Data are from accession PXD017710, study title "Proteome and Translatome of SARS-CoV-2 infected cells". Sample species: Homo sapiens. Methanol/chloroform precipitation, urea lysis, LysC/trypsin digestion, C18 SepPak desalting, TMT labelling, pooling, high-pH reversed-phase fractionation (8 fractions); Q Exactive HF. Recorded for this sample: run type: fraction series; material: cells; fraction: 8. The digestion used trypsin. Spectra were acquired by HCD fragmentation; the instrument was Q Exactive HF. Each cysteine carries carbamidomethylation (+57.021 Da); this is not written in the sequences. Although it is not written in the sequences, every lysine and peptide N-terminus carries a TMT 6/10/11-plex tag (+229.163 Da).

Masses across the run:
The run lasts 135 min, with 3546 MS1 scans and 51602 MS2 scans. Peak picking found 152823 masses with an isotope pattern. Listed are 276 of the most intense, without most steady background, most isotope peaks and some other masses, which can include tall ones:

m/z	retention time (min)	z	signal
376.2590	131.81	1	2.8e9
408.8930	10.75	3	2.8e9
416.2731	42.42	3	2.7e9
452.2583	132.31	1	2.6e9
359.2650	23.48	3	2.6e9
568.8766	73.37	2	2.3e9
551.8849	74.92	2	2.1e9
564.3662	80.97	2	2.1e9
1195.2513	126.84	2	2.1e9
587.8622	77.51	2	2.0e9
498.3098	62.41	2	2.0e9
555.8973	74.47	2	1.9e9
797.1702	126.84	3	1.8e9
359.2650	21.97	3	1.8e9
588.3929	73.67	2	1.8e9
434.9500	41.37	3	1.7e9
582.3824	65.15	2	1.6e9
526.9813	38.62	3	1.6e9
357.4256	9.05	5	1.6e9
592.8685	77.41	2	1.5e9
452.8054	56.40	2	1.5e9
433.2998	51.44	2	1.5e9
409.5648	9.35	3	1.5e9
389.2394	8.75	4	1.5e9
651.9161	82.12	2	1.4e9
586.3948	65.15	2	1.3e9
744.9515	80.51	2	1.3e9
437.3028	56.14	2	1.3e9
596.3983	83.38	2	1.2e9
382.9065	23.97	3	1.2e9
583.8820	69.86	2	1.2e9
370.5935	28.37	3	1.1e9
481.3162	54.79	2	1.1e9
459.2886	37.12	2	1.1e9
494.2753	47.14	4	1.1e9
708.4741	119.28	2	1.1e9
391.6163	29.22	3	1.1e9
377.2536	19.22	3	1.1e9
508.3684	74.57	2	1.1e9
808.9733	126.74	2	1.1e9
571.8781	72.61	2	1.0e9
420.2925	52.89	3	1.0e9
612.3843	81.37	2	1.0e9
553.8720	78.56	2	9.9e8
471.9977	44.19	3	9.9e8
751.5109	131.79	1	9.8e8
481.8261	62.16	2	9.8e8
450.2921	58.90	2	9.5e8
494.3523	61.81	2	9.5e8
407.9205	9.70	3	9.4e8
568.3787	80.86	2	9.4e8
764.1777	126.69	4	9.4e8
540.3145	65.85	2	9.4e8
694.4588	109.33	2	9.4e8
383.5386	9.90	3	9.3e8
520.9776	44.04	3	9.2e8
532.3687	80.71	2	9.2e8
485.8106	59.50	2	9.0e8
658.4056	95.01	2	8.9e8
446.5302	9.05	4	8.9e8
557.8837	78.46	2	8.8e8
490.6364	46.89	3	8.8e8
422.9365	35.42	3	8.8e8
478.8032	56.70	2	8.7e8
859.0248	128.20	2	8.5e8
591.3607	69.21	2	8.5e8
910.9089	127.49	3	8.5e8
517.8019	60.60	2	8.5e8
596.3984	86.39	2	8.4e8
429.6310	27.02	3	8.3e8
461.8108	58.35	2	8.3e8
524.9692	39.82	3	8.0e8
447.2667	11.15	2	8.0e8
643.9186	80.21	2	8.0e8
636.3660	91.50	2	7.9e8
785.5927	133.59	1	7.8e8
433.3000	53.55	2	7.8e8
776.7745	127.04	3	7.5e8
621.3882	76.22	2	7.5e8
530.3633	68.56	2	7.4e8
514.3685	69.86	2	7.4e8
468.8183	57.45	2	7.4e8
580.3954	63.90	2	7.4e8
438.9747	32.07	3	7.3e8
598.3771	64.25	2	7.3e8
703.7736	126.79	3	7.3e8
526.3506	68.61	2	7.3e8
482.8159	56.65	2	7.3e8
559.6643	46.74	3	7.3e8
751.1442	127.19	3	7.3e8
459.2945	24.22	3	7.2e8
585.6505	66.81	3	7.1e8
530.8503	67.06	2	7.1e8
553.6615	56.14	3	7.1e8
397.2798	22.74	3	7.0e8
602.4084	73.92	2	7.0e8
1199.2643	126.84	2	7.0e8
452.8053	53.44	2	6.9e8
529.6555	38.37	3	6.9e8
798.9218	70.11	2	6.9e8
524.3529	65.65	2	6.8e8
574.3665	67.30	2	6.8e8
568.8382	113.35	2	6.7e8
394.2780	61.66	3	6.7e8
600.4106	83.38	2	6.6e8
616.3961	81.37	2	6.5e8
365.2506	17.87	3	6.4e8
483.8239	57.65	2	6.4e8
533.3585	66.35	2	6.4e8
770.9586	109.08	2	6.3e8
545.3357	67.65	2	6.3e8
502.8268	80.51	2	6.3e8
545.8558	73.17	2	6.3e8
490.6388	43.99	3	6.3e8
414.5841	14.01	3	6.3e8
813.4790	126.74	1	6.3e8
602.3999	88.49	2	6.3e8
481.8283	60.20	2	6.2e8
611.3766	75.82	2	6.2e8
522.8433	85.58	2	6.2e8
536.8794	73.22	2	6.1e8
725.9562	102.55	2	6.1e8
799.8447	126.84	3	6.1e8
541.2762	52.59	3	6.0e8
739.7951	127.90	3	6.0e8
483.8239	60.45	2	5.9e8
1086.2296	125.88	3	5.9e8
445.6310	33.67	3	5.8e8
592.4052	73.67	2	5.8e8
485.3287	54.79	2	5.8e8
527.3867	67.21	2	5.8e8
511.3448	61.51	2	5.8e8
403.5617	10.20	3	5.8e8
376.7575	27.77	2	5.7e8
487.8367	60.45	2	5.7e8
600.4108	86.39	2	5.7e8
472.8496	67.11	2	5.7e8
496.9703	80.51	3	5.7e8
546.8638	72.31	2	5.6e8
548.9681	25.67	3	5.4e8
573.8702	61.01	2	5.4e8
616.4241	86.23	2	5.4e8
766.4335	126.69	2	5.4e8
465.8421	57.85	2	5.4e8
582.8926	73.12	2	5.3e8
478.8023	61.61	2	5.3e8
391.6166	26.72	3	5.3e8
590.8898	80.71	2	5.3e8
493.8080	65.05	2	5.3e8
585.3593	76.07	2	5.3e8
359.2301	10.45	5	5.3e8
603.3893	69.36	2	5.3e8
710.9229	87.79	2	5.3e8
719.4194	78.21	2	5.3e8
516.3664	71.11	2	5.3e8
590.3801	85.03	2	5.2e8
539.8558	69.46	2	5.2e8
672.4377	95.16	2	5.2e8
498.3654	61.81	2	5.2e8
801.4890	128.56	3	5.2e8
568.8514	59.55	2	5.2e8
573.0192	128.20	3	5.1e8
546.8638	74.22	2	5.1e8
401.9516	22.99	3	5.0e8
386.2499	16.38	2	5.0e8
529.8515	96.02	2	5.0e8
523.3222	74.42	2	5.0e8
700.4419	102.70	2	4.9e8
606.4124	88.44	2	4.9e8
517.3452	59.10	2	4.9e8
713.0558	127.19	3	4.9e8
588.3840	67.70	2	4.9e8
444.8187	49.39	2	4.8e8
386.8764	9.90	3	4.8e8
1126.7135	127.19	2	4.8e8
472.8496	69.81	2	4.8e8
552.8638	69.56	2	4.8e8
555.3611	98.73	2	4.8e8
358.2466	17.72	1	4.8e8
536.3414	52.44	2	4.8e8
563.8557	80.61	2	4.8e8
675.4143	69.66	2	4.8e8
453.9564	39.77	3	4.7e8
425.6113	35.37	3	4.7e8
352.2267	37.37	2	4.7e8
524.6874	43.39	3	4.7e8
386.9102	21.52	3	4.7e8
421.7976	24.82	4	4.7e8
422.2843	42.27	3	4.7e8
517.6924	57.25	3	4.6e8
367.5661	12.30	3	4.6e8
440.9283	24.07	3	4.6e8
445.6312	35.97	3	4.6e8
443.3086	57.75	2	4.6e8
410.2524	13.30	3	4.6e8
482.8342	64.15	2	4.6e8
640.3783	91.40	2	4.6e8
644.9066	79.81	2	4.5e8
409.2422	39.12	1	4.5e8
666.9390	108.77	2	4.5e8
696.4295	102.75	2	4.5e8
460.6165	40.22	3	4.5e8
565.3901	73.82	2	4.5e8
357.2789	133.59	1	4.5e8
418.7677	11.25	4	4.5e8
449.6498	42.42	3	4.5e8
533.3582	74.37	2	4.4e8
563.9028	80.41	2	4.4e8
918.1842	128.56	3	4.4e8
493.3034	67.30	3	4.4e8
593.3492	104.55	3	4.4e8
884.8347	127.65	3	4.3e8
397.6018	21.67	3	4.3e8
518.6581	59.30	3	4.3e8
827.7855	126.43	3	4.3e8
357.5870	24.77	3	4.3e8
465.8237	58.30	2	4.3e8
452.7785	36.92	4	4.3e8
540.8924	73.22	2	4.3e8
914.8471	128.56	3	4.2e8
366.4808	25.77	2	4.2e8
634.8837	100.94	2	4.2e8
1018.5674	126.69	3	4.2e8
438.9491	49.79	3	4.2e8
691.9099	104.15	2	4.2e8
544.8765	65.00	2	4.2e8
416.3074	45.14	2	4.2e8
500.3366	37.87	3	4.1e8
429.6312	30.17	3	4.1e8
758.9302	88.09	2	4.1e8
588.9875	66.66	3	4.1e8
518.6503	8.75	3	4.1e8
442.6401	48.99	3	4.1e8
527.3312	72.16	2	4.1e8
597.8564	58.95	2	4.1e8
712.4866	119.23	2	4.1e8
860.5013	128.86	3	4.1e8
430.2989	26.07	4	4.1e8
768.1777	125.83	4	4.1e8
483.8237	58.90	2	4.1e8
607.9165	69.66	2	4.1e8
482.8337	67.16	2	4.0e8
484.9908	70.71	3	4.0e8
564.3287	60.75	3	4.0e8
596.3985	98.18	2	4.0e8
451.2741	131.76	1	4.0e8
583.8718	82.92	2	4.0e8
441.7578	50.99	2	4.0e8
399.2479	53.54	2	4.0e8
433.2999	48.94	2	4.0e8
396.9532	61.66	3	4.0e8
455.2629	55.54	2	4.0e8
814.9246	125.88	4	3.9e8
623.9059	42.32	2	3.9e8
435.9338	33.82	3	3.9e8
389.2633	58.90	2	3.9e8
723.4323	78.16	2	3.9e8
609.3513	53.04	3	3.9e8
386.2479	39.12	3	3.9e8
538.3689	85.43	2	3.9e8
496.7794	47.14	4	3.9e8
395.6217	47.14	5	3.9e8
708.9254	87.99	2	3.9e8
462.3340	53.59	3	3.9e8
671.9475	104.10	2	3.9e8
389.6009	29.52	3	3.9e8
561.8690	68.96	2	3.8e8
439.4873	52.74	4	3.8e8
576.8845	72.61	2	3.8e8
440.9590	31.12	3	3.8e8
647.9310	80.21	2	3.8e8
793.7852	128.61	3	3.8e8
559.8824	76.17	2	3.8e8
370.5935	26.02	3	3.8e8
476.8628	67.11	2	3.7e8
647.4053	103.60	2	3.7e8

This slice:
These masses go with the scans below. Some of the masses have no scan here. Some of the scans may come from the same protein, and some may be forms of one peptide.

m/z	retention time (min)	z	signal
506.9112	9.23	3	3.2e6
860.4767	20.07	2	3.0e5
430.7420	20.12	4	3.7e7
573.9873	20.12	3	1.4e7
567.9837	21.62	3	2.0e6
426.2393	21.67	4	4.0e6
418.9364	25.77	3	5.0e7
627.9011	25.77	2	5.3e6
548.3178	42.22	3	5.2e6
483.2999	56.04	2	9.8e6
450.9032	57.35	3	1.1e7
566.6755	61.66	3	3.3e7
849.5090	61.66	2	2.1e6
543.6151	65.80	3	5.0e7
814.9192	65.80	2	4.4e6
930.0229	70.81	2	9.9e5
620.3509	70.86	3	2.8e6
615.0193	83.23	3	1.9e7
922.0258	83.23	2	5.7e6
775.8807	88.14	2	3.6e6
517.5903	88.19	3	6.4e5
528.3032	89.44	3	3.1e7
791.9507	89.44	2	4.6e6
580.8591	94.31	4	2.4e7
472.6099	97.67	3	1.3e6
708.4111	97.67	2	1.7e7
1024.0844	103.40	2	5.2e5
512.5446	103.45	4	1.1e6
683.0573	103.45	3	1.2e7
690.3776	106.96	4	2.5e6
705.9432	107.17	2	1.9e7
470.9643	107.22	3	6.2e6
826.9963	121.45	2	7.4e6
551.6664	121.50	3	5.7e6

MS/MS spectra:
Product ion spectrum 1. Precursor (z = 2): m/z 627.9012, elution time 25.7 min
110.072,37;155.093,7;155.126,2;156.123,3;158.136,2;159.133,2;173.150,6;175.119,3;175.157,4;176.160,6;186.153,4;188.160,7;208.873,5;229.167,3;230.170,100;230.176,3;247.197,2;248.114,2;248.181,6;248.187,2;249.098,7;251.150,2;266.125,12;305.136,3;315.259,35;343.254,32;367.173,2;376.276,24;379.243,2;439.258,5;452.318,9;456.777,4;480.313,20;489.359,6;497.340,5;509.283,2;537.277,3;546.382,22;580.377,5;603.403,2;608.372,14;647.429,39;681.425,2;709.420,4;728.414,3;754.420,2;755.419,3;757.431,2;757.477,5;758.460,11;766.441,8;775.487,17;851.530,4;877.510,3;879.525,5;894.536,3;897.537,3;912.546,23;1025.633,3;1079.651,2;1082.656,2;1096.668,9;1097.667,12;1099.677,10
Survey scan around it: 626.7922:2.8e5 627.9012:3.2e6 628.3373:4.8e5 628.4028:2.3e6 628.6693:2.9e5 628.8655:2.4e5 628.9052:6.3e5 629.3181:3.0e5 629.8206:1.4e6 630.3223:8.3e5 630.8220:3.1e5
Fragment ions:
y1 +K: 376.276
y2 +L: 489.359
y3 +G: 546.382
y4 +T: 647.429
y5 +Q: 775.487
y6 +H: 912.546
y6²⁺: 456.777
b1 +I: 343.254
b2 +H: 480.313
b3 +Q: 608.372
b4 +T: 709.420
b5 +G: 766.441
b6 +L: 879.525
y5-H2O: 757.477
y5-NH3: 758.460
y5-H2O²⁺: 379.243
y6-H2O: 894.536
a1: 315.259
a2: 452.318
a3: 580.377
a4: 681.425
a6: 851.530
int. HQ: 266.125
int. HQT: 367.173
immonium H: 110.072
whole tag: 230.170
Suggested sequence: IHQTGLK
ID confidence: 0.99
Protein: Regulator of nonsense transcripts 1 (UPF1, Q92900)

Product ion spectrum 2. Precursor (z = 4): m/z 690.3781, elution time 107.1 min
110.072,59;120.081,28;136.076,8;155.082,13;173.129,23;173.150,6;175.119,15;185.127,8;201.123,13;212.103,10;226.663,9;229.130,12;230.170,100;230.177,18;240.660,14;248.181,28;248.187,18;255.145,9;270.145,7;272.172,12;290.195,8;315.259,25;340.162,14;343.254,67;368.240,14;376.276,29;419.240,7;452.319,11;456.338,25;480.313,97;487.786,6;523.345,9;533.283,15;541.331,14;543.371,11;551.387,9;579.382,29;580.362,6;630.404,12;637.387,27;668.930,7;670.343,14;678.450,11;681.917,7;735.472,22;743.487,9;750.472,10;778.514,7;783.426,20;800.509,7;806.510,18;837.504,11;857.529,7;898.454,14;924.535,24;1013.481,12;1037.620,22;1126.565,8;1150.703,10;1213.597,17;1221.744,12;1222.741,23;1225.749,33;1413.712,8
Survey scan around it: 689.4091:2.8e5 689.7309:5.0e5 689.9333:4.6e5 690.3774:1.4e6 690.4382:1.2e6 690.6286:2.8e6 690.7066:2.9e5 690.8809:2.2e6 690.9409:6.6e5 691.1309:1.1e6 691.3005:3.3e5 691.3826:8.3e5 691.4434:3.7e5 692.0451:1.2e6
Fragment ions:
y1 +R: 175.119
y2 +P: 272.172
y3 +F: 419.240
y4 +N: 533.283
y5 +H: 670.343
y6 +L: 783.426
y7 +D: 898.454
y8 +D: 1013.481
y9 +L: 1126.565
y10 +S: 1213.597
y12 +SL: 1413.712
b1 +L: 343.254
b2 +H: 480.313
b2²⁺: 240.660
b3 +V: 579.382
b3²⁺: 290.195
b4 +V: 678.450
b5 +G: 735.472
b5²⁺: 368.240
b6 +A: 806.510
y2-NH3: 255.145
a1: 315.259
a2: 452.319
a3: 551.387
a6: 778.514
int. PG: 155.082
int. SL-CO: 173.129
int. SL: 201.123
int. PGG: 212.103
int. PGGQ: 340.162
immonium H: 110.072
immonium F: 120.081
whole tag: 230.170
Suggested sequence: LHVVGAPGGQSLSLSLDDLHNFPR
ID confidence: 0.99
Protein: Sulfite oxidase, mitochondrial (SUOX, P51687)
Further peaks fit a co-eluting peptide: LLSSLGGFK/2 at m/z 690.44, with y1 376.276, b2 456.338, y2 523.345, b3 543.371, y3 580.362, b4 630.404, y4 637.387, b5 743.487, y5 750.472, b6 800.509, y6 837.504, b7 857.529, y7 924.535, y8 1037.620

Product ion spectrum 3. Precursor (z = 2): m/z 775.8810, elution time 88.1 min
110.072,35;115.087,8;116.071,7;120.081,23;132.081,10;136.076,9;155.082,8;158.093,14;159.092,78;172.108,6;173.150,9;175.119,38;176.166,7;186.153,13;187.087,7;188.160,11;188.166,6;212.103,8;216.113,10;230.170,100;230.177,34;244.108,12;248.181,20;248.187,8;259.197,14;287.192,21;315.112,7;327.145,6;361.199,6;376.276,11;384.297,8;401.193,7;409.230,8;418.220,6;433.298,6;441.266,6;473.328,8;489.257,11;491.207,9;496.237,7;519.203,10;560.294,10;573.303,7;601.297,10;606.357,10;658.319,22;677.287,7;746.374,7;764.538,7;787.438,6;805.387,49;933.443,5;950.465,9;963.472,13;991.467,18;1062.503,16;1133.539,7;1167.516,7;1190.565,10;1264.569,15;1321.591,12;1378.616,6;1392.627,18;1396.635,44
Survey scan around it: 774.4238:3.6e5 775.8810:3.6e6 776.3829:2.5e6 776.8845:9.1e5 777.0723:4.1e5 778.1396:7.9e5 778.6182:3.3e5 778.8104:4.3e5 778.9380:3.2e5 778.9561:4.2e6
Fragment ions:
y1 +R: 175.119
y2 +W: 361.199
y3 +G: 418.220
y4 +A: 489.257
y5 +A: 560.294
y6 +W: 746.374
y8 +GF: 950.465
y10 +GC: 1167.516
y11 +P: 1264.569
b1 +G: 287.192
b3 +PG: 441.266
b4 +C: 601.297
b5 +G: 658.319
b6 +F: 805.387
b7 +W: 991.467
b8 +A: 1062.503
b9 +A: 1133.539
b10 +G: 1190.565
y1-NH3: 158.093
y3-NH3: 401.193
y8-NH3: 933.443
a1: 259.197
a4: 573.303
a7: 963.472
int. PG: 155.082
int. GW-CO: 216.113
int. GW: 244.108
int. PGC: 315.112
int. PGCGF: 519.203
immonium F: 120.081
immonium W: 159.092
whole tag: 230.170
Suggested sequence: GPGCGFWAAGWR
ID confidence: 0.99
Protein: Pre-mRNA-processing-splicing factor 8 (PRPF8, Q6P2Q9)

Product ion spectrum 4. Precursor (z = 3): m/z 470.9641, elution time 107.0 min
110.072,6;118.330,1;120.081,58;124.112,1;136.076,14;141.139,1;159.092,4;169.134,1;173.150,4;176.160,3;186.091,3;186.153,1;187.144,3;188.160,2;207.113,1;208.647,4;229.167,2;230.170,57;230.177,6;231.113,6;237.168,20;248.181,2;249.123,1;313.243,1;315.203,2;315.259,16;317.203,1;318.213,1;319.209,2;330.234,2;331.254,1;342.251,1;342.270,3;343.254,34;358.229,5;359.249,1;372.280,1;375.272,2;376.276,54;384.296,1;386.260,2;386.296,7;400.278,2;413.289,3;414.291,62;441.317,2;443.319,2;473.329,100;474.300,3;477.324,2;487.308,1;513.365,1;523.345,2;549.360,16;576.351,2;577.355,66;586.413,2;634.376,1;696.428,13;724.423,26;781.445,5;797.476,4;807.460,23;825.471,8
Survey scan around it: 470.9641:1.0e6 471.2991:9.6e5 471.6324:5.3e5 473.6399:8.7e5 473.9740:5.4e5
Fragment ions:
y1 +K: 376.276
y2 +P: 473.329
y2²⁺: 237.168
y3 +L: 586.413
b1 +I: 343.254
b2 +A: 414.291
b3 +Y: 577.355
b4 +F: 724.423
b5 +T: 825.471
y1-NH3: 359.249
b5-H2O: 807.460
a1: 315.259
a2: 386.296
a3: 549.360
a4: 696.428
a5: 797.476
int. FT-H2O: 231.113
int. FT: 249.123
immonium F: 120.081
immonium Y: 136.076
whole tag: 230.170
Suggested sequence: IAYFTLPK
ID confidence: 0.99
Protein: Regulator of nonsense transcripts 1 (UPF1, Q92900)

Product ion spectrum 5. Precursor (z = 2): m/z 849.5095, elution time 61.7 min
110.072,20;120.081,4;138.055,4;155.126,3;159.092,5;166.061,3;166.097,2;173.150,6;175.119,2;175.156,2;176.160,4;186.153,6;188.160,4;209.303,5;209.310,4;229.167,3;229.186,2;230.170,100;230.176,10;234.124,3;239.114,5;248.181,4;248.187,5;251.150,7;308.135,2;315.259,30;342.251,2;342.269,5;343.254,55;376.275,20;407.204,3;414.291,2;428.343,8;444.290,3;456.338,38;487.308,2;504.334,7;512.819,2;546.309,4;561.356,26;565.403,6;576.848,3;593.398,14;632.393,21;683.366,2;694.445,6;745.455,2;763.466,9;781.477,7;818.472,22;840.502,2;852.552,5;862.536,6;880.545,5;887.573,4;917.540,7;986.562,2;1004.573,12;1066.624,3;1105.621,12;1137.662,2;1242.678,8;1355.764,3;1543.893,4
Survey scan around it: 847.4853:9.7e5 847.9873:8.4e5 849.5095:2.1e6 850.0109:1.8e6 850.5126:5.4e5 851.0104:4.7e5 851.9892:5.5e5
Fragment ions:
y1 +K: 376.275
y2 +Q: 504.334
y3 +G: 561.356
y4 +A: 632.393
y5 +W: 818.472
y6 +V: 917.540
y7 +S: 1004.573
y8 +T: 1105.621
y9 +H: 1242.678
y10 +I: 1355.764
b1 +I: 343.254
b2 +I: 456.338
b3 +H: 593.398
b4 +T: 694.445
b5 +S: 781.477
b6 +V: 880.545
b7 +W: 1066.624
b8 +A: 1137.662
y2-NH3: 487.308
y7-H2O: 986.562
b5-H2O: 763.466
b6-H2O: 862.536
a1: 315.259
a2: 428.343
a3: 565.403
a6: 852.552
parent-H2O²⁺: 840.502
int. HT: 239.114
int. IH: 251.150
immonium H: 110.072
immonium W: 159.092
whole tag: 230.170
Suggested sequence: IIHTSVWAGQK
ID confidence: 0.99
Protein: Pre-mRNA-processing-splicing factor 8 (PRPF8, Q6P2Q9)

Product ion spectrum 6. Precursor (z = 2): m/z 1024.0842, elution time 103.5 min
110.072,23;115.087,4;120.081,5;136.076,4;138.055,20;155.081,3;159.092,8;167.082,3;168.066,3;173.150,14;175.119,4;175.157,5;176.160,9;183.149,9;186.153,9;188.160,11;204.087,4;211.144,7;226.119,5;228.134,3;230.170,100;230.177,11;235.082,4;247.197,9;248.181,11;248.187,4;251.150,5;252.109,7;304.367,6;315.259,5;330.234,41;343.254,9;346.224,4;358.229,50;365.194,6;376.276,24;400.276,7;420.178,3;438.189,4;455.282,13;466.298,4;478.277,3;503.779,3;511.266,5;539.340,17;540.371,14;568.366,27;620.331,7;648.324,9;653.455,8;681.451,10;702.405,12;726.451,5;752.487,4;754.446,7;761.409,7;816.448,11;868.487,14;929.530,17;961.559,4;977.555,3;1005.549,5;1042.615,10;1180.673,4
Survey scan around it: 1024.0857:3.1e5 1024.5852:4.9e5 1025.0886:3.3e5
Fragment ions:
y1 +K: 376.276
y2 +Y: 539.340
y3 +Y: 702.405
y4 +N: 816.448
y5 +L: 929.530
y6 +L: 1042.615
b1 +Q: 358.229
b2 +P: 455.282
b3 +L: 568.366
b4 +W: 754.446
b5 +N: 868.487
b6 +H: 1005.549
a1: 330.234
a3: 540.371
a4: 726.451
a6: 977.555
int. PL-CO: 183.149
int. PL: 211.144
int. LN: 228.134
int. HL: 251.150
int. NH: 252.109
int. NHL: 365.194
int. WNH: 438.189
int. NHLL: 478.277
int. PLWN: 511.266
int. PLWNH: 648.324
int. PLWNHL: 761.409
immonium H: 110.072
immonium Y: 136.076
immonium W: 159.092
whole tag: 230.170
Suggested sequence: QPLWNHLLNYYK
ID confidence: 0.99
Protein: Regulator of nonsense transcripts 1 (UPF1, Q92900)

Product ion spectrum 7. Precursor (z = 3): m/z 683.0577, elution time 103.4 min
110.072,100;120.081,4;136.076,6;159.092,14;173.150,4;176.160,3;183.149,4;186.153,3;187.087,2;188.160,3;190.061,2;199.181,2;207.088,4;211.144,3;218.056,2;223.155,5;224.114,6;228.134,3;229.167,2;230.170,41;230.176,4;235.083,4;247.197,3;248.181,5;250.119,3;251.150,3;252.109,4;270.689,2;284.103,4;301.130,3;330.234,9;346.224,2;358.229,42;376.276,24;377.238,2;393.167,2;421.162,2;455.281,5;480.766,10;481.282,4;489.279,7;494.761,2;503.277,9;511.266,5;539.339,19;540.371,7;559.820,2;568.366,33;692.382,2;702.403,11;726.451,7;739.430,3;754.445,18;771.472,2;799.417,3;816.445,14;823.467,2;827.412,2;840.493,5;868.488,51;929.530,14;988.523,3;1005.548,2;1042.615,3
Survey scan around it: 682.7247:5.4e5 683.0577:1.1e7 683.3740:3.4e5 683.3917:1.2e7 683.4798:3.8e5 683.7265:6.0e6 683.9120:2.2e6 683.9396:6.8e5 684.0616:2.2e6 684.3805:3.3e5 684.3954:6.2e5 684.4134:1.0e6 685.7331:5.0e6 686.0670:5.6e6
The same neutral mass as scan 6, in a different charge state and at about the same time. Shared peaks include that scan's b5, b6, y1, y2, y3, y4, y5 and y6.
Fragment ions:
y1 +K: 376.276
y2 +Y: 539.339
y3 +Y: 702.403
y4 +N: 816.445
y5 +L: 929.530
y6 +L: 1042.615
b1 +Q: 358.229
b2 +P: 455.281
b3 +L: 568.366
b4 +W: 754.445
b5 +N: 868.488
b6 +H: 1005.548
b6²⁺: 503.277
b7²⁺ +L: 559.820
y4-NH3: 799.417
b6-NH3: 988.523
b6-NH3²⁺: 494.761
a1: 330.234
a3: 540.371
a4: 726.451
a5: 840.493
int. PL-CO: 183.149
int. PL: 211.144
int. HL-CO: 223.155
int. NH-CO: 224.114
int. LN: 228.134
int. HL: 251.150
int. NH: 252.109
int. WN: 301.130
int. PLWN: 511.266
immonium H: 110.072
immonium Y: 136.076
immonium W: 159.092
whole tag: 230.170
Suggested sequence: QPLWNHLLNYYK
ID confidence: 0.99
Protein: Regulator of nonsense transcripts 1 (UPF1, Q92900)

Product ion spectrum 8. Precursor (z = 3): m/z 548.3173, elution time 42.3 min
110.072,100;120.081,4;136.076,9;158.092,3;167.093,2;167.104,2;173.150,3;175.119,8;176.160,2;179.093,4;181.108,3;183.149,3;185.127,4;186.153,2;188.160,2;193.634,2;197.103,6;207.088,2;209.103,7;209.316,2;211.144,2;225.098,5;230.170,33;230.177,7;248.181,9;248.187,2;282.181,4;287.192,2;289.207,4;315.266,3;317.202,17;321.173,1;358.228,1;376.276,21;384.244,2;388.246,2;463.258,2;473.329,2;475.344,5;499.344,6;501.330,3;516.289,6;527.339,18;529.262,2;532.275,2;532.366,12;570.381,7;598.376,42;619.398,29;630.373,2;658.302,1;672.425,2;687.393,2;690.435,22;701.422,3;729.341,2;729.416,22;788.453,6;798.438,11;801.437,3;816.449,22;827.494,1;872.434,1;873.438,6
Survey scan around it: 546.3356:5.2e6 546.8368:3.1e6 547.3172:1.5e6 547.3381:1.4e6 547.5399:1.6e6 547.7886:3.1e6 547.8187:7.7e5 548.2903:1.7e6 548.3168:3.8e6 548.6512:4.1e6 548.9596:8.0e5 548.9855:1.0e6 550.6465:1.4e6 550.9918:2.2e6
Fragment ions:
y1 +K: 376.276
y2 +V: 475.344
y3 +G: 532.366
y4 +S: 619.398
y5 +A: 690.435
y6 +H: 827.494
b1 +S: 317.202
b3 +PL: 527.339
b4 +A: 598.376
b5 +M: 729.416
b6 +S: 816.449
y5-H2O: 672.425
b6-H2O: 798.438
a1: 289.207
a3: 499.344
a4: 570.381
a5: 701.422
a6: 788.453
int. HA-CO: 181.108
int. PL-CO: 183.149
int. LA: 185.127
int. SH-CO: 197.103
int. SH-H2O: 207.088
int. HA: 209.103
int. PL: 211.144
int. SH: 225.098
int. PLA: 282.181
immonium H: 110.072
whole tag: 230.170
Suggested sequence: SPLAMSHASGVK
ID confidence: 0.99
Protein: Lysine-rich nucleolar protein 1 (KNOP1, Q1ED39)

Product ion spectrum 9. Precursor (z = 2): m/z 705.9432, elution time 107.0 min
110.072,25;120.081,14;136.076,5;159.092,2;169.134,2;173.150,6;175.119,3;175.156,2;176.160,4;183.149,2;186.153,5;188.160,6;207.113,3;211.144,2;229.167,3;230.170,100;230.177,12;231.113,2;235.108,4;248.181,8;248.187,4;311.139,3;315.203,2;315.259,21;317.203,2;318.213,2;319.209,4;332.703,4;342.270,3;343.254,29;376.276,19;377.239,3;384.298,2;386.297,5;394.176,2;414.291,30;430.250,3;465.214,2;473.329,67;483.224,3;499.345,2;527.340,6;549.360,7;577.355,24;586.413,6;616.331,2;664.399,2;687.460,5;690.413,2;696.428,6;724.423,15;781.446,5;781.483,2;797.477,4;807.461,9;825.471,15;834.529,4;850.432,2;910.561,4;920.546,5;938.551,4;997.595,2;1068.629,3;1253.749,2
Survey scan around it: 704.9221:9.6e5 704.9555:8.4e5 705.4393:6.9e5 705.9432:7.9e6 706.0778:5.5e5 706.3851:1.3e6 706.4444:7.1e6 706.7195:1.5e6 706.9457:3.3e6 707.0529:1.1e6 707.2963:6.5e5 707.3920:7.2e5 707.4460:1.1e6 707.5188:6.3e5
Same neutral mass as scan 4, at another charge and at about the same time. Recurring here: that scan's b1, b2, b3, b4, b5, y1, y2 and y3.
Fragment ions:
y1 +K: 376.276
y2 +P: 473.329
y3 +L: 586.413
y4 +T: 687.460
y5 +F: 834.529
y6 +Y: 997.595
y7 +A: 1068.629
b1 +I: 343.254
b2 +A: 414.291
b3 +Y: 577.355
b4 +F: 724.423
b5 +T: 825.471
b6 +L: 938.551
b5-H2O: 807.461
b6-H2O: 920.546
a1: 315.259
a2: 386.297
a3: 549.360
a4: 696.428
a5: 797.477
a6: 910.561
int. LP-CO: 183.149
int. AY-CO: 207.113
int. LP: 211.144
int. AY: 235.108
int. YF: 311.139
int. AYFT: 483.224
immonium F: 120.081
immonium Y: 136.076
whole tag: 230.170
Suggested sequence: IAYFTLPK
ID confidence: 0.99
Protein: Regulator of nonsense transcripts 1 (UPF1, Q92900)

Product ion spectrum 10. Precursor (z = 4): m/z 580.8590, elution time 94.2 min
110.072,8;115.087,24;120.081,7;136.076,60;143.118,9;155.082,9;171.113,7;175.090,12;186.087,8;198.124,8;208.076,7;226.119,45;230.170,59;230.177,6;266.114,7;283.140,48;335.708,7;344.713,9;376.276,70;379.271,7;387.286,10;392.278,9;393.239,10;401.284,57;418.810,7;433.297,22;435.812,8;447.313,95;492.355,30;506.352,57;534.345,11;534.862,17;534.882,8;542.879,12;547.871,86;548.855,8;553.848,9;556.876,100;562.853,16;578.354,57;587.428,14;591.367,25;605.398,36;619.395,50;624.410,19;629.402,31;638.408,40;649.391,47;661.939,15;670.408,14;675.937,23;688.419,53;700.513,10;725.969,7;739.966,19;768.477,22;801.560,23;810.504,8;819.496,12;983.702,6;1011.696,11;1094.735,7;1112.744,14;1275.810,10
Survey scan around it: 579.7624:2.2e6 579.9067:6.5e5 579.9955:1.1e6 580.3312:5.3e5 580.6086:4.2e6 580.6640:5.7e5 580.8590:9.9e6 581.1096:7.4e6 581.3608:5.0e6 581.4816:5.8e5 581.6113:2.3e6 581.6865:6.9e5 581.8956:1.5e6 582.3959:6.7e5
Fragment ions:
y1 +K: 376.276
y2 +G: 433.297
y3 +T: 534.345
y4 +G: 591.367
y5 +P: 688.419
y5²⁺: 344.713
y6²⁺ +P: 393.239
b8²⁺: 562.853
b9²⁺ +L: 619.395
b10²⁺ +I: 675.937
b11²⁺ +Q: 739.966
b12²⁺ +G: 768.477
y5-H2O: 670.408
y5-H2O²⁺: 335.708
b5-NH3: 810.504
b8-H2O²⁺: 553.848
int. QGP: 283.140
whole tag: 230.170
Suggested sequence: TVLQRPLSLIQGPPGTGK
ID confidence: 0.99
Protein: Regulator of nonsense transcripts 1 (UPF1, Q92900)
Further peaks fit a co-eluting peptide: KLTPITYPQGLAMAK/4 at m/z 580.61, with y2 447.313, y3 578.354, y4 649.391, b2 700.513, b3 801.560, y6 819.496, b5 1011.696, b6 1112.744, b7 1275.810

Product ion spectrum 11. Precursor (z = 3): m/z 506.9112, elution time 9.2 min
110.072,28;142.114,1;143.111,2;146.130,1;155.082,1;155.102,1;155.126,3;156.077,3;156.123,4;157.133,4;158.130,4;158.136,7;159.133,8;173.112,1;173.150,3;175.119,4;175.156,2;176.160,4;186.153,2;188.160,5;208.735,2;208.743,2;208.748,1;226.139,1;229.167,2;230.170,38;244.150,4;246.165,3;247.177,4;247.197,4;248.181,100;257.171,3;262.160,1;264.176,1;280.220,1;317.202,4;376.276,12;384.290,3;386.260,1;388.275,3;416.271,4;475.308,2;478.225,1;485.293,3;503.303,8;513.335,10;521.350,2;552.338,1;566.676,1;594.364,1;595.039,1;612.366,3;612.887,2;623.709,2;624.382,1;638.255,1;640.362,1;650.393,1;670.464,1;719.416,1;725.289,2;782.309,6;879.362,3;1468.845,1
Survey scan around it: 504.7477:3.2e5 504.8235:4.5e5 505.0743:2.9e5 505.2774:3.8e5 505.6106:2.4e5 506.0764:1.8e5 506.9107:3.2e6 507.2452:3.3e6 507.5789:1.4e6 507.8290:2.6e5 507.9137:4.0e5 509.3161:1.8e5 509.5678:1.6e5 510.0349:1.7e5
Fragment ions:
y1 +R: 175.119
y4 +SSE: 478.225
y5 +C: 638.255
y6 +S: 725.289
y7 +G: 782.309
y8 +P: 879.362
b1 +S: 317.202
b2 +V: 416.271
b3 +S: 503.303
b4 +H: 640.362
b3-H2O: 485.293
a2: 388.275
a3: 475.308
a4: 612.366
immonium H: 110.072
whole tag: 230.170
Suggested sequence: SVSHPGSCSSER
ID confidence: 0.99
Protein: Pleckstrin homology domain-containing family A member 3 (PLEKHA3, Q9HB20)

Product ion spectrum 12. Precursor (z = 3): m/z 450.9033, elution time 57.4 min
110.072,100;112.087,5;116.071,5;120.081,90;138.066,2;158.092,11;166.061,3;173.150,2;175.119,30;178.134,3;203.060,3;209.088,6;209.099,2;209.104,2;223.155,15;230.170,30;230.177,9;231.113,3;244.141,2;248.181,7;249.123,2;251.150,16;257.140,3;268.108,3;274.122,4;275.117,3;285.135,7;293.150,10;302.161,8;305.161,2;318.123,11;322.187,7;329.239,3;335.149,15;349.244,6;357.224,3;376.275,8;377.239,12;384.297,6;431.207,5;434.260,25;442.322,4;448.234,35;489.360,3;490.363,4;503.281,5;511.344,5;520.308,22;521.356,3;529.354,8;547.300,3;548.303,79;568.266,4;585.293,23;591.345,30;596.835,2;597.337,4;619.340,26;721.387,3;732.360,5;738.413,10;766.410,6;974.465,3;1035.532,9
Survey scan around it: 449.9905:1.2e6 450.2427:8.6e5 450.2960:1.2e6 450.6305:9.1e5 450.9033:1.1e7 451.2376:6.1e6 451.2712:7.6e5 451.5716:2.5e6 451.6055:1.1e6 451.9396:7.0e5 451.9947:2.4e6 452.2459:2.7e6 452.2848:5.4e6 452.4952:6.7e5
Fragment ions:
y1 +R: 175.119
y2 +C: 335.149
y3 +L: 448.234
y4 +H: 585.293
y4²⁺: 293.150
y5 +F: 732.360
y8 +GNA: 974.465
b1 +F: 377.239
b2 +G: 434.260
b3 +N: 548.303
b4 +A: 619.340
b5 +F: 766.410
y1-NH3: 158.092
y2-NH3: 318.123
y3-NH3: 431.207
y4-NH3: 568.266
a1: 349.244
a3: 520.308
a4: 591.345
a5: 738.413
int. HL-CO: 223.155
int. HL: 251.150
int. FH-CO: 257.140
int. LC: 274.122
int. FH: 285.135
immonium H: 110.072
immonium R-NH3: 112.087
immonium F: 120.081
whole tag: 230.170
Suggested sequence: FGNAFHLCR
ID confidence: 0.99
Protein: Pre-mRNA-processing-splicing factor 8 (PRPF8, Q6P2Q9)

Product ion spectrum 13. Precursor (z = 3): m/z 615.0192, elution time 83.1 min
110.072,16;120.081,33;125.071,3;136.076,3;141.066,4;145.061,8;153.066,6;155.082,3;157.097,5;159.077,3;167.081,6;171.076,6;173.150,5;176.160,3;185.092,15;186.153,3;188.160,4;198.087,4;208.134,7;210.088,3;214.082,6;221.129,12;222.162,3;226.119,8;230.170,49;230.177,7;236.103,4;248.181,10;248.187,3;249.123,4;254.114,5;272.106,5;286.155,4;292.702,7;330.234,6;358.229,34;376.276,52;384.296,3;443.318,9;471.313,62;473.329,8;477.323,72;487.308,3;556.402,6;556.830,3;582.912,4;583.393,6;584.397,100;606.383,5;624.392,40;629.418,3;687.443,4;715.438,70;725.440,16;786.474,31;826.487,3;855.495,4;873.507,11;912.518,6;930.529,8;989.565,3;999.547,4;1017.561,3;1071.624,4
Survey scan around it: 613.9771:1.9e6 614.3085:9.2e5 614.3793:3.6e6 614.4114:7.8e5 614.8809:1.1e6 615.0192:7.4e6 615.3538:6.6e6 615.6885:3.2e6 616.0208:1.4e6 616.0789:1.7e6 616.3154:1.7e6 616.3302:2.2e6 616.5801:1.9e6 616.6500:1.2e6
Fragment ions:
y1 +K: 376.276
y2 +T: 477.323
y3 +F: 624.392
y4 +T: 725.440
y5 +T: 826.487
b1 +Q: 358.229
b2 +I: 471.313
b3 +L: 584.397
b4 +M: 715.438
b5 +A: 786.474
b6 +S: 873.507
b7 +G: 930.529
b8 +S: 1017.561
y3-H2O: 606.383
b6-H2O: 855.495
b7-H2O: 912.518
b8-H2O: 999.547
a1: 330.234
a2: 443.318
a3: 556.402
a4: 687.443
a8: 989.565
int. AS-H2O: 141.066
int. SG: 145.061
int. AS: 159.077
int. TF-CO: 221.129
int. TF: 249.123
immonium F: 120.081
whole tag: 230.170
Suggested sequence: QILMASGSTTFTK
ID confidence: 0.99
Protein: Pre-mRNA-processing-splicing factor 8 (PRPF8, Q6P2Q9)

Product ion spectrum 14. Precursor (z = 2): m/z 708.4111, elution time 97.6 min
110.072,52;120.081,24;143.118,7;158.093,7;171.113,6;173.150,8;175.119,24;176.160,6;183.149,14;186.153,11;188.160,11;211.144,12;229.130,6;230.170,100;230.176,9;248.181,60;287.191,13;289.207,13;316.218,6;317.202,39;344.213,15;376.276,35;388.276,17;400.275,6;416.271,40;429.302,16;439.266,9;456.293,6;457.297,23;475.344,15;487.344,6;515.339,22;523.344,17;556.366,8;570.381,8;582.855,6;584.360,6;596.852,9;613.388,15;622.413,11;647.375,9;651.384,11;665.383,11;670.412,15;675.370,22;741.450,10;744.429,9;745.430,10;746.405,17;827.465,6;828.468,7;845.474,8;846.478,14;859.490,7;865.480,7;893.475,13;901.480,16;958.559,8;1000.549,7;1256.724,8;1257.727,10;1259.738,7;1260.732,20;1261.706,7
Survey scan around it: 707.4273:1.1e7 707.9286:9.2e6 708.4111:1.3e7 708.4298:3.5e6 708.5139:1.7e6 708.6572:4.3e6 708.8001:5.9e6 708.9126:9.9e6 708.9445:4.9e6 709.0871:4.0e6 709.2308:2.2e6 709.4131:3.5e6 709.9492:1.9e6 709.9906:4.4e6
Fragment ions:
y1 +K: 376.276
y2 +F: 523.344
y3 +F: 670.412
y4 +A: 741.450
y5 +C: 901.480
y6 +V: 1000.549
b1 +S: 317.202
b2 +V: 416.271
b3 +V: 515.339
b4 +C: 675.370
b5 +A: 746.405
b6 +F: 893.475
a1: 289.207
a2: 388.276
a3: 487.344
a4: 647.375
a6: 865.480
immonium F: 120.081
whole tag: 230.170
Suggested sequence: SVVCAFFK
ID confidence: 0.99
Protein: Zinc finger CCCH domain-containing protein 15 (ZC3H15, Q8WU90)

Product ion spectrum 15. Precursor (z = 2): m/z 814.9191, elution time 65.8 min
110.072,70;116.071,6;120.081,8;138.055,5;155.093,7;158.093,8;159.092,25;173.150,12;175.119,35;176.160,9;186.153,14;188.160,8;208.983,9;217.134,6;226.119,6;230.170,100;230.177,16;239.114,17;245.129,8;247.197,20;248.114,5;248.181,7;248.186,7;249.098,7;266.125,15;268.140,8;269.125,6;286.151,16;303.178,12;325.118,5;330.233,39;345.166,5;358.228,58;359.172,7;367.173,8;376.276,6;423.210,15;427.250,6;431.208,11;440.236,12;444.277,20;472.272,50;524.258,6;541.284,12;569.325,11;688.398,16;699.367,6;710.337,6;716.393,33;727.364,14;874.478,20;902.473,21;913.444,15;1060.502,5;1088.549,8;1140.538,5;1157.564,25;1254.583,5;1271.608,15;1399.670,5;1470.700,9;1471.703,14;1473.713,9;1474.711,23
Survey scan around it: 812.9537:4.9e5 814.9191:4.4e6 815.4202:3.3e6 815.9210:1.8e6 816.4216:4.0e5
Fragment ions:
y1 +R: 175.119
y2 +Q: 303.178
y3 +H: 440.236
y4 +T: 541.284
y5 +W: 727.364
y6 +W: 913.444
y7 +F: 1060.502
y8 +P: 1157.564
y9 +N: 1271.608
b1 +Q: 358.228
b2 +N: 472.272
b3 +P: 569.325
b4 +F: 716.393
b5 +W: 902.473
b6 +W: 1088.549
y1-NH3: 158.093
y2-NH3: 286.151
y3-NH3: 423.210
y4-NH3: 524.258
y5-NH3: 710.337
y8-NH3: 1140.538
y9-NH3: 1254.583
b4-NH3: 699.367
a1: 330.233
a2: 444.277
a4: 688.398
a5: 874.478
int. PF-CO: 217.134
int. TH: 239.114
int. PF: 245.129
int. HQ: 266.125
int. NPF: 359.172
int. THQ: 367.173
int. PFW: 431.208
immonium H: 110.072
immonium F: 120.081
immonium W: 159.092
whole tag: 230.170
Suggested sequence: QNPFWWTHQR
ID confidence: 0.99
Protein: Pre-mRNA-processing-splicing factor 8 (PRPF8, Q6P2Q9)

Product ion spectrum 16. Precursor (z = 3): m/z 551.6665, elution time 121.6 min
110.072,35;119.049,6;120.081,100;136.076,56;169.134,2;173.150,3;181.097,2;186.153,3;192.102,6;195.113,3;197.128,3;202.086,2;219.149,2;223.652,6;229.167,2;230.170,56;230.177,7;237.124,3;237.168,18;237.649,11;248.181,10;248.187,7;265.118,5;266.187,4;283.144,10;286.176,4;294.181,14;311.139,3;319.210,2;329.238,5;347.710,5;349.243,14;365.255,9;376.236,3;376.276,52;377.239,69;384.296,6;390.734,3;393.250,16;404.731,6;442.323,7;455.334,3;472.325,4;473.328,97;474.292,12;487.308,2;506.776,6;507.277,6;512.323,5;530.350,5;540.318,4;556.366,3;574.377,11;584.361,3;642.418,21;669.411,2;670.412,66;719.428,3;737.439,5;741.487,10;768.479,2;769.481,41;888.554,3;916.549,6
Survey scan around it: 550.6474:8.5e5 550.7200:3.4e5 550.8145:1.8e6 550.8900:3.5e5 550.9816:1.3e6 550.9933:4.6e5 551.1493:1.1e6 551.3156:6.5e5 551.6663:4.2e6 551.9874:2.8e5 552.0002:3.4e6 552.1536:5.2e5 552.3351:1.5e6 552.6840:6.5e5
Fragment ions:
y1 +K: 376.276
y2 +P: 473.328
y2²⁺: 237.168
y3 +T: 574.377
y4 +Y: 737.439
b1 +F: 377.239
b2 +P: 474.292
b4 +PV: 670.412
b5 +V: 769.481
b6 +F: 916.549
y3-H2O: 556.366
y4-H2O: 719.428
a1: 349.243
a4: 642.418
a5: 741.487
a6: 888.554
int. PV-CO: 169.134
int. PP: 195.113
int. PV: 197.128
int. YT-CO: 237.124
int. YT: 265.118
int. FY-CO: 283.144
int. PPV: 294.181
int. FY: 311.139
int. PPVV: 393.250
int. PPVVF: 540.318
immonium F: 120.081
immonium Y: 136.076
whole tag: 230.170
Suggested sequence: FPPVVFYTPK
ID confidence: 0.99
Protein: Pre-mRNA-processing-splicing factor 8 (PRPF8, Q6P2Q9)

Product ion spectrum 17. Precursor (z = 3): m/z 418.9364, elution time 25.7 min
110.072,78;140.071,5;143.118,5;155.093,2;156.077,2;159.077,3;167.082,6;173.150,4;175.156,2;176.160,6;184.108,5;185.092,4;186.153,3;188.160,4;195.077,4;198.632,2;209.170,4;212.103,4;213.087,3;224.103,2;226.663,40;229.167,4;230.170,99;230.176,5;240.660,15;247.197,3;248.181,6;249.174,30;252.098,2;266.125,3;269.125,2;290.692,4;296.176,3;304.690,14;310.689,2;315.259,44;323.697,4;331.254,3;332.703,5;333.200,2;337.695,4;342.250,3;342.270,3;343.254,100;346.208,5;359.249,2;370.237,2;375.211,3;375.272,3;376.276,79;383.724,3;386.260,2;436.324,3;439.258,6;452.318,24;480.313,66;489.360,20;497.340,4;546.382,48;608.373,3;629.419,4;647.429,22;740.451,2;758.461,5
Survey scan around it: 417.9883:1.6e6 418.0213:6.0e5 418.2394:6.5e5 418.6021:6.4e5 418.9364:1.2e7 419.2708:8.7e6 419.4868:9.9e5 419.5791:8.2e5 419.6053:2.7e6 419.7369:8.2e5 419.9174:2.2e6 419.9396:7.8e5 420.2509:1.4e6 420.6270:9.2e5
Same neutral mass as scan 1, at another charge and at about the same time. Shared peaks include that scan's b1, b2, b3, y1, y2, y3 and y4.
Fragment ions:
y1 +K: 376.276
y2 +L: 489.360
y3 +G: 546.382
y4 +T: 647.429
b1 +I: 343.254
b2 +H: 480.313
b2²⁺: 240.660
b3 +Q: 608.373
b3²⁺: 304.690
b5²⁺ +TG: 383.724
y1-NH3: 359.249
y4-H2O: 629.419
y5-NH3: 758.461
b3-NH3²⁺: 296.176
b4-H2O²⁺: 346.208
b5-NH3²⁺: 375.211
a1: 315.259
a2: 452.318
int. TG: 159.077
int. HQ: 266.125
immonium H: 110.072
whole tag: 230.170
Suggested sequence: IHQTGLK
ID confidence: 0.99
Protein: Regulator of nonsense transcripts 1 (UPF1, Q92900)

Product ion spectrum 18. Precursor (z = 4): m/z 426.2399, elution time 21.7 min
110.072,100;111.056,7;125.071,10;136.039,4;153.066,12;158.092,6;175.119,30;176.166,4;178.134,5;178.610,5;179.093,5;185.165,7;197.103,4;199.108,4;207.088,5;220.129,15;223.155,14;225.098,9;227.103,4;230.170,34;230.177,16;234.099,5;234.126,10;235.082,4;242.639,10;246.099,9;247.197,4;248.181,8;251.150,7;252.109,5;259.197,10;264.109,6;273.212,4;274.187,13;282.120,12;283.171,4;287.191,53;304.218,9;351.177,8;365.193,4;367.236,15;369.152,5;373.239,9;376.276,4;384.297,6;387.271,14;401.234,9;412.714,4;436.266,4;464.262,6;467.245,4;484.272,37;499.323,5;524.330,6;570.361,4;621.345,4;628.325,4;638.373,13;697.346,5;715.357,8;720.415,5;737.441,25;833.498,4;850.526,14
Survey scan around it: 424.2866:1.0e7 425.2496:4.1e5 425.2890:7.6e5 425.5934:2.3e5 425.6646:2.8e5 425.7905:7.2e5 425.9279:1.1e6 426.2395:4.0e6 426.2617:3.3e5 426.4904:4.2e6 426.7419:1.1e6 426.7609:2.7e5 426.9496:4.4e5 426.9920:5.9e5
Fragment ions:
y1 +R: 175.119
y2 +V: 274.187
y3 +L: 387.271
y4 +H: 524.330
y5 +N: 638.373
y6 +V: 737.441
y7 +I: 850.526
b1 +G: 287.191
b2 +N: 401.234
b3 +T(-18.01): 484.272
b5 +SG: 628.325
b6 +S: 715.357
y1-NH3: 158.092
y5-NH3: 621.345
y6-NH3: 720.415
y7-NH3: 833.498
b3-NH3: 467.245
b6-H2O: 697.346
a1: 259.197
a2: 373.239
int. SH-CO: 197.103
int. SH-H2O: 207.088
int. HI-CO: 223.155
int. SH: 225.098
int. HI: 251.150
int. NH: 252.109
int. GSH-H2O: 264.109
int. GSH: 282.120
int. VNH: 351.177
int. NHL: 365.193
int. SGSH: 369.152
int. HIVN: 464.262
immonium H: 110.072
whole tag: 230.170
Suggested sequence: GNT(-18.01)SGSHIVNHLVR
ID confidence: 0.75
Next best: GNTS(-18.01)GSHIVNHLVR (0.10); GNTSGS(-18.01)HIVNHLVR (0.10)
Protein: Regulator of nonsense transcripts 1 (UPF1, Q92900)

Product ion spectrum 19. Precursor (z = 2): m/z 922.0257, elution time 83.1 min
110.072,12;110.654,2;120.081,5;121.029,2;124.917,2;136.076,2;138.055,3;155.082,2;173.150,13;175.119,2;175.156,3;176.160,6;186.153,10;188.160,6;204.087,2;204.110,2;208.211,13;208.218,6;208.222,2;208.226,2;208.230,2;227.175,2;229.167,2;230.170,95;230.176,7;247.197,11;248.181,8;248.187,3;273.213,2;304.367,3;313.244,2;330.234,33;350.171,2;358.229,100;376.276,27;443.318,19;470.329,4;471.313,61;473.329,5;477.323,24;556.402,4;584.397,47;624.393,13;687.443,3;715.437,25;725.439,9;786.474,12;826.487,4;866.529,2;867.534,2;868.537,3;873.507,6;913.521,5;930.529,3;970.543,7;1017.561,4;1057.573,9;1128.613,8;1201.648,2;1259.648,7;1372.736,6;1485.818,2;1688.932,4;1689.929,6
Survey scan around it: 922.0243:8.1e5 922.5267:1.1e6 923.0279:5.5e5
The same neutral mass as scan 13, at another charge and at about the same time. The peaks in common include that scan's b6, b7, b8, y1, y2, y3, y4 and y5.
Fragment ions:
y1 +K: 376.276
y2 +T: 477.323
y3 +F: 624.393
y4 +T: 725.439
y5 +T: 826.487
y6 +S: 913.521
y7 +G: 970.543
y8 +S: 1057.573
y9 +A: 1128.613
y10 +M: 1259.648
y11 +L: 1372.736
y12 +I: 1485.818
b1 +Q: 358.229
b2 +I: 471.313
b3 +L: 584.397
b4 +M: 715.437
b5 +A: 786.474
b6 +S: 873.507
b7 +G: 930.529
b8 +S: 1017.561
b10-H2O: 1201.648
a1: 330.234
a2: 443.318
a3: 556.402
a4: 687.443
int. IL: 227.175
int. TTF: 350.171
immonium F: 120.081
whole tag: 230.170
Suggested sequence: QILMASGSTTFTK
ID confidence: 0.99
Protein: Pre-mRNA-processing-splicing factor 8 (PRPF8, Q6P2Q9)

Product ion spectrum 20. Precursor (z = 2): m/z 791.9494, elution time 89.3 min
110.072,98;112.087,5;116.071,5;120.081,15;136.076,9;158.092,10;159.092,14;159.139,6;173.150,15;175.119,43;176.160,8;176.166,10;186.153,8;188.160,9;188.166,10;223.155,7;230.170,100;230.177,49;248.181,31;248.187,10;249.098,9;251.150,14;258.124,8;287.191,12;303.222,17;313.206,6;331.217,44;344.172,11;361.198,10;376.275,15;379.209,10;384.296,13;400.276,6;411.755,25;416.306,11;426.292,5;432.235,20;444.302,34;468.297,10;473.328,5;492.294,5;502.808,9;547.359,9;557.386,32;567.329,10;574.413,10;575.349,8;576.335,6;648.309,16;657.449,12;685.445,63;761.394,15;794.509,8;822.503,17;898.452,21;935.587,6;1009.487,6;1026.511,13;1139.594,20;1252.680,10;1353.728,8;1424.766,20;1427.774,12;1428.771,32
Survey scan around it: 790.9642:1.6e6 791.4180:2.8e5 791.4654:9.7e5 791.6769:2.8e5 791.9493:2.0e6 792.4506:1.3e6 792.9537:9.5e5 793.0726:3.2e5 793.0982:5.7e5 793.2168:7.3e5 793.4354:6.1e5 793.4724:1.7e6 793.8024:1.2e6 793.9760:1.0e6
Fragment ions:
y1 +R: 175.119
y2 +W: 361.198
y3 +A: 432.235
y5 +SE: 648.309
y6 +L: 761.394
y7 +H: 898.452
y8 +Q: 1026.511
y9 +L: 1139.594
y10 +I: 1252.680
b1 +T: 331.217
b2 +I: 444.302
b3 +L: 557.386
b4 +Q: 685.445
b5 +H: 822.503
b5²⁺: 411.755
b6 +L: 935.587
b6²⁺: 468.297
b8²⁺ +SE: 576.335
y1-NH3: 158.092
y2-NH3: 344.172
y8-NH3: 1009.487
b2-H2O: 426.292
b7-H2O²⁺: 502.808
b8-H2O²⁺: 567.329
a1: 303.222
a2: 416.306
a4: 657.449
a5: 794.509
int. HL-CO: 223.155
int. HL: 251.150
int. AW: 258.124
int. LQH: 379.209
int. ILQH: 492.294
immonium H: 110.072
immonium R-NH3: 112.087
immonium W: 159.092
whole tag: 230.170
Suggested sequence: TILQHLSEAWR
ID confidence: 0.99
Protein: Pre-mRNA-processing-splicing factor 8 (PRPF8, Q6P2Q9)

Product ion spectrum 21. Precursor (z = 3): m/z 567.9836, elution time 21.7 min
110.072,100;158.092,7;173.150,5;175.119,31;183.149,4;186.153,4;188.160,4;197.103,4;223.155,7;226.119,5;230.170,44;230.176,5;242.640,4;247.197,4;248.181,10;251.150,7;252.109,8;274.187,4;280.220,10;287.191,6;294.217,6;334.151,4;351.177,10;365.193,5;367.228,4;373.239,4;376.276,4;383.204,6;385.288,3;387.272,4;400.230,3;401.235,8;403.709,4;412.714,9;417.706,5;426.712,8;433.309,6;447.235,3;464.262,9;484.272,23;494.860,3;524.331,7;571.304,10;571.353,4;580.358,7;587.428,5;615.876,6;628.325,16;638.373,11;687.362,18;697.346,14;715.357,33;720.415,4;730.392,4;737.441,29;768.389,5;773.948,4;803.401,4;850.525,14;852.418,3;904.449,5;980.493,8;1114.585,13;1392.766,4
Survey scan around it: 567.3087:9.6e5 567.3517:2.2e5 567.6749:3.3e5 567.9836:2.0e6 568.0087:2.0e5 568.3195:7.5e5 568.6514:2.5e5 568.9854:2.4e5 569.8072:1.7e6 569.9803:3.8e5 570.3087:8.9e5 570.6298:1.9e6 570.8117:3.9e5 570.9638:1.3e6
Fragment ions:
y1 +R: 175.119
y2 +V: 274.187
y3 +L: 387.272
y4 +H: 524.331
y5 +N: 638.373
y6 +V: 737.441
y7 +I: 850.525
b1 +G: 287.191
b2 +N: 401.235
b3 +T(-18.01): 484.272
b4 +S: 571.304
b5 +G: 628.325
b6 +S: 715.357
b7 +H: 852.418
b7²⁺: 426.712
y1-NH3: 158.092
y6-NH3: 720.415
b6-H2O: 697.346
b7-H2O²⁺: 417.706
a2: 373.239
a6: 687.362
int. HI-CO: 223.155
int. HI: 251.150
int. NH: 252.109
int. VNH: 351.177
int. NHL: 365.193
int. HIVN: 464.262
immonium H: 110.072
whole tag: 230.170
Suggested sequence: GNT(-18.01)SGSHIVNHLVR
ID confidence: 0.75
Next best: GNTS(-18.01)GSHIVNHLVR (0.10); GNTSGS(-18.01)HIVNHLVR (0.05)
Protein: Regulator of nonsense transcripts 1 (UPF1, Q92900)

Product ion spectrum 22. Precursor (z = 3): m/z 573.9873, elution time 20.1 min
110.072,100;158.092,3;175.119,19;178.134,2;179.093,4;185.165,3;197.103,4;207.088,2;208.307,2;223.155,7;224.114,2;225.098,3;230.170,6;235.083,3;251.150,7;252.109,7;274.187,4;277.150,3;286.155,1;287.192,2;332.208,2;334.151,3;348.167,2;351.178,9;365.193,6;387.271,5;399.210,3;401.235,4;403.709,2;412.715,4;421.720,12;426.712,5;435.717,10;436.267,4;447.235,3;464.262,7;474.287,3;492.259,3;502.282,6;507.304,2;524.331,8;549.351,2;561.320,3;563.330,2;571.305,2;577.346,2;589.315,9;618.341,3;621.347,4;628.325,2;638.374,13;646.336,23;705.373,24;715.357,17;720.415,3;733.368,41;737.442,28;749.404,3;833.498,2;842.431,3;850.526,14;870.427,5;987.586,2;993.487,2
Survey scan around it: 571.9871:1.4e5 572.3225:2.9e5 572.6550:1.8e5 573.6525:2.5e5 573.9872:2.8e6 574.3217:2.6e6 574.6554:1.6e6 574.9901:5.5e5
Fragment ions:
y1 +R: 175.119
y2 +V: 274.187
y3 +L: 387.271
y4 +H: 524.331
y5 +N: 638.374
y6 +V: 737.442
y7 +I: 850.526
y8 +H: 987.586
b1 +G: 287.192
b2 +N: 401.235
b3 +T: 502.282
b4 +S: 589.315
b5 +G: 646.336
b6 +S: 733.368
b7 +H: 870.427
b7²⁺: 435.717
b8²⁺ +I: 492.259
y1-NH3: 158.092
y4-NH3: 507.304
y5-NH3: 621.347
y6-NH3: 720.415
y7-NH3: 833.498
b4-H2O: 571.305
b5-H2O: 628.325
b6-H2O: 715.357
b7-H2O²⁺: 426.712
a3: 474.287
a4: 561.320
a5: 618.341
a6: 705.373
a7: 842.431
int. SH-CO: 197.103
int. SH-H2O: 207.088
int. HI-CO: 223.155
int. NH-CO: 224.114
int. SH: 225.098
int. HI: 251.150
int. NH: 252.109
int. VNH: 351.178
int. NHL: 365.193
int. HIVN: 464.262
immonium H: 110.072
whole tag: 230.170
Suggested sequence: GNTSGSHIVNHLVR
ID confidence: 0.99
Protein: Regulator of nonsense transcripts 1 (UPF1, Q92900)

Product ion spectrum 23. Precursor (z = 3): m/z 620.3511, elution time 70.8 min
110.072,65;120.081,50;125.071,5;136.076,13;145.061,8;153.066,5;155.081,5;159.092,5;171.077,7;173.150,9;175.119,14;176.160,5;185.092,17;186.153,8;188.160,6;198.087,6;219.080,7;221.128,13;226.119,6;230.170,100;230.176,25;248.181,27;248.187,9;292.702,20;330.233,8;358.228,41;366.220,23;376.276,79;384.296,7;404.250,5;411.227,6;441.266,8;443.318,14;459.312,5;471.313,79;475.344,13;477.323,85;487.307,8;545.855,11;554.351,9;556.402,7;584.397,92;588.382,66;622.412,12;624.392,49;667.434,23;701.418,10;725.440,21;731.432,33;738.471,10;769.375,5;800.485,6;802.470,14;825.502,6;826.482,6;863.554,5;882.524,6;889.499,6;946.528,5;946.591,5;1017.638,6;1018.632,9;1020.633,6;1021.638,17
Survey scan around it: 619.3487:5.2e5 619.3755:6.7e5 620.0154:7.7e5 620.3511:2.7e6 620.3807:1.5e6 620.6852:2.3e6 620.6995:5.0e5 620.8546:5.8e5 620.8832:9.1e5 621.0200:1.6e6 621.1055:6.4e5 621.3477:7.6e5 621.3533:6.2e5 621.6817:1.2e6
Against scan 19, this peptide measures about 15.99 Da heavier. Recurring here: scan 19's b1, b2, b3, y1, y2, y3, y4 and y5. Moved by the same mass: that scan's b4 to 731.432, b5 to 802.470, b6 to 889.499, b7 to 946.528.
Fragment ions:
y1 +K: 376.276
y2 +T: 477.323
y3 +F: 624.392
y4 +T: 725.440
y5 +T: 826.482
b1 +Q: 358.228
b2 +I: 471.313
b3 +L: 584.397
b4 +M(+15.99): 731.432
b5 +A: 802.470
b6 +S: 889.499
b7 +G: 946.528
y2-H2O: 459.312
b4-CH4SO: 667.434
b5-CH4SO: 738.471
b6-CH4SO: 825.502
b7-CH4SO: 882.524
a1: 330.233
a2: 443.318
a3: 556.402
int. SG: 145.061
int. M(+15.99)A: 219.080
immonium F: 120.081
whole tag: 230.170
Suggested sequence: QILM(+15.99)ASGSTTFTK
ID confidence: 0.99
Protein: Pre-mRNA-processing-splicing factor 8 (PRPF8, Q6P2Q9)

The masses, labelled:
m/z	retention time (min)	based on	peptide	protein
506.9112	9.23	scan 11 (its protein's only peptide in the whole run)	SVSHPGSCSSER	PLEKHA3 (rests on one peptide)
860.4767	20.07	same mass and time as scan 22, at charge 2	GNTSGSHIVNHLVR	UPF1
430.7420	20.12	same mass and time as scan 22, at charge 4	GNTSGSHIVNHLVR	UPF1
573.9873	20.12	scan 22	GNTSGSHIVNHLVR	UPF1
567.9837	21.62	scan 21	GNT(-18.01)SGSHIVNHLVR (site uncertain)	UPF1
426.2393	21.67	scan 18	GNT(-18.01)SGSHIVNHLVR (site uncertain)	UPF1
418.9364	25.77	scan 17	IHQTGLK	UPF1
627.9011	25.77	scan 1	IHQTGLK	UPF1
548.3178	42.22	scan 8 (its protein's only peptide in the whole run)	SPLAMSHASGVK	KNOP1 (rests on one peptide)
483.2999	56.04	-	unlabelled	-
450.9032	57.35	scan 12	FGNAFHLCR	PRPF8
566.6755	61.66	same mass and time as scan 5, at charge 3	IIHTSVWAGQK	PRPF8
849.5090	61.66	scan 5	IIHTSVWAGQK	PRPF8
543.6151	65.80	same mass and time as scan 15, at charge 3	QNPFWWTHQR	PRPF8
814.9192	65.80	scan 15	QNPFWWTHQR	PRPF8
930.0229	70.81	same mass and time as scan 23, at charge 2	QILM(+15.99)ASGSTTFTK	PRPF8
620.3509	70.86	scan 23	QILM(+15.99)ASGSTTFTK	PRPF8
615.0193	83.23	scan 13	QILMASGSTTFTK	PRPF8
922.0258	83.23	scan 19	QILMASGSTTFTK	PRPF8
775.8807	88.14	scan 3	GPGCGFWAAGWR	PRPF8
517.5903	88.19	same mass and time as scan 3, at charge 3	GPGCGFWAAGWR	PRPF8
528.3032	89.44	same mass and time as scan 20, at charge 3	TILQHLSEAWR	PRPF8
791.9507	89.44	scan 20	TILQHLSEAWR	PRPF8
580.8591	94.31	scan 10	TVLQRPLSLIQGPPGTGK	UPF1
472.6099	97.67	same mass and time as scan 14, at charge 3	SVVCAFFK	ZC3H15
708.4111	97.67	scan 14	SVVCAFFK	ZC3H15
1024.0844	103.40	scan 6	QPLWNHLLNYYK	UPF1
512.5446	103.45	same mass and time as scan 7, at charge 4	QPLWNHLLNYYK	UPF1
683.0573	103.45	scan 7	QPLWNHLLNYYK	UPF1
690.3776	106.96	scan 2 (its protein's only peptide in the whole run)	LHVVGAPGGQSLSLSLDDLHNFPR	SUOX (rests on one peptide)
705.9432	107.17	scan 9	IAYFTLPK	UPF1
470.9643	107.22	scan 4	IAYFTLPK	UPF1
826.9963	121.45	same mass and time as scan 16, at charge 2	FPPVVFYTPK	PRPF8
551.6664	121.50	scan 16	FPPVVFYTPK	PRPF8

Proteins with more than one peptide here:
- Scans 1, 4, 6, 7, 9, 10, 17, 18, 21 and 22: 5 peptides of Regulator of nonsense transcripts 1 (UPF1, Q92900). These scans cover residues 149-162, 342-349, 492-509, 545-551 and 893-904 of its 1129 residues.
- Scans 3, 5, 12, 13, 15, 16, 19, 20 and 23: 7 peptides of Pre-mRNA-processing-splicing factor 8 (PRPF8, Q6P2Q9). These scans cover residues 540-548, 624-635, 708-718, 1246-1258, 1311-1320, 1450-1459 and 1821-1831 of its 2335 residues.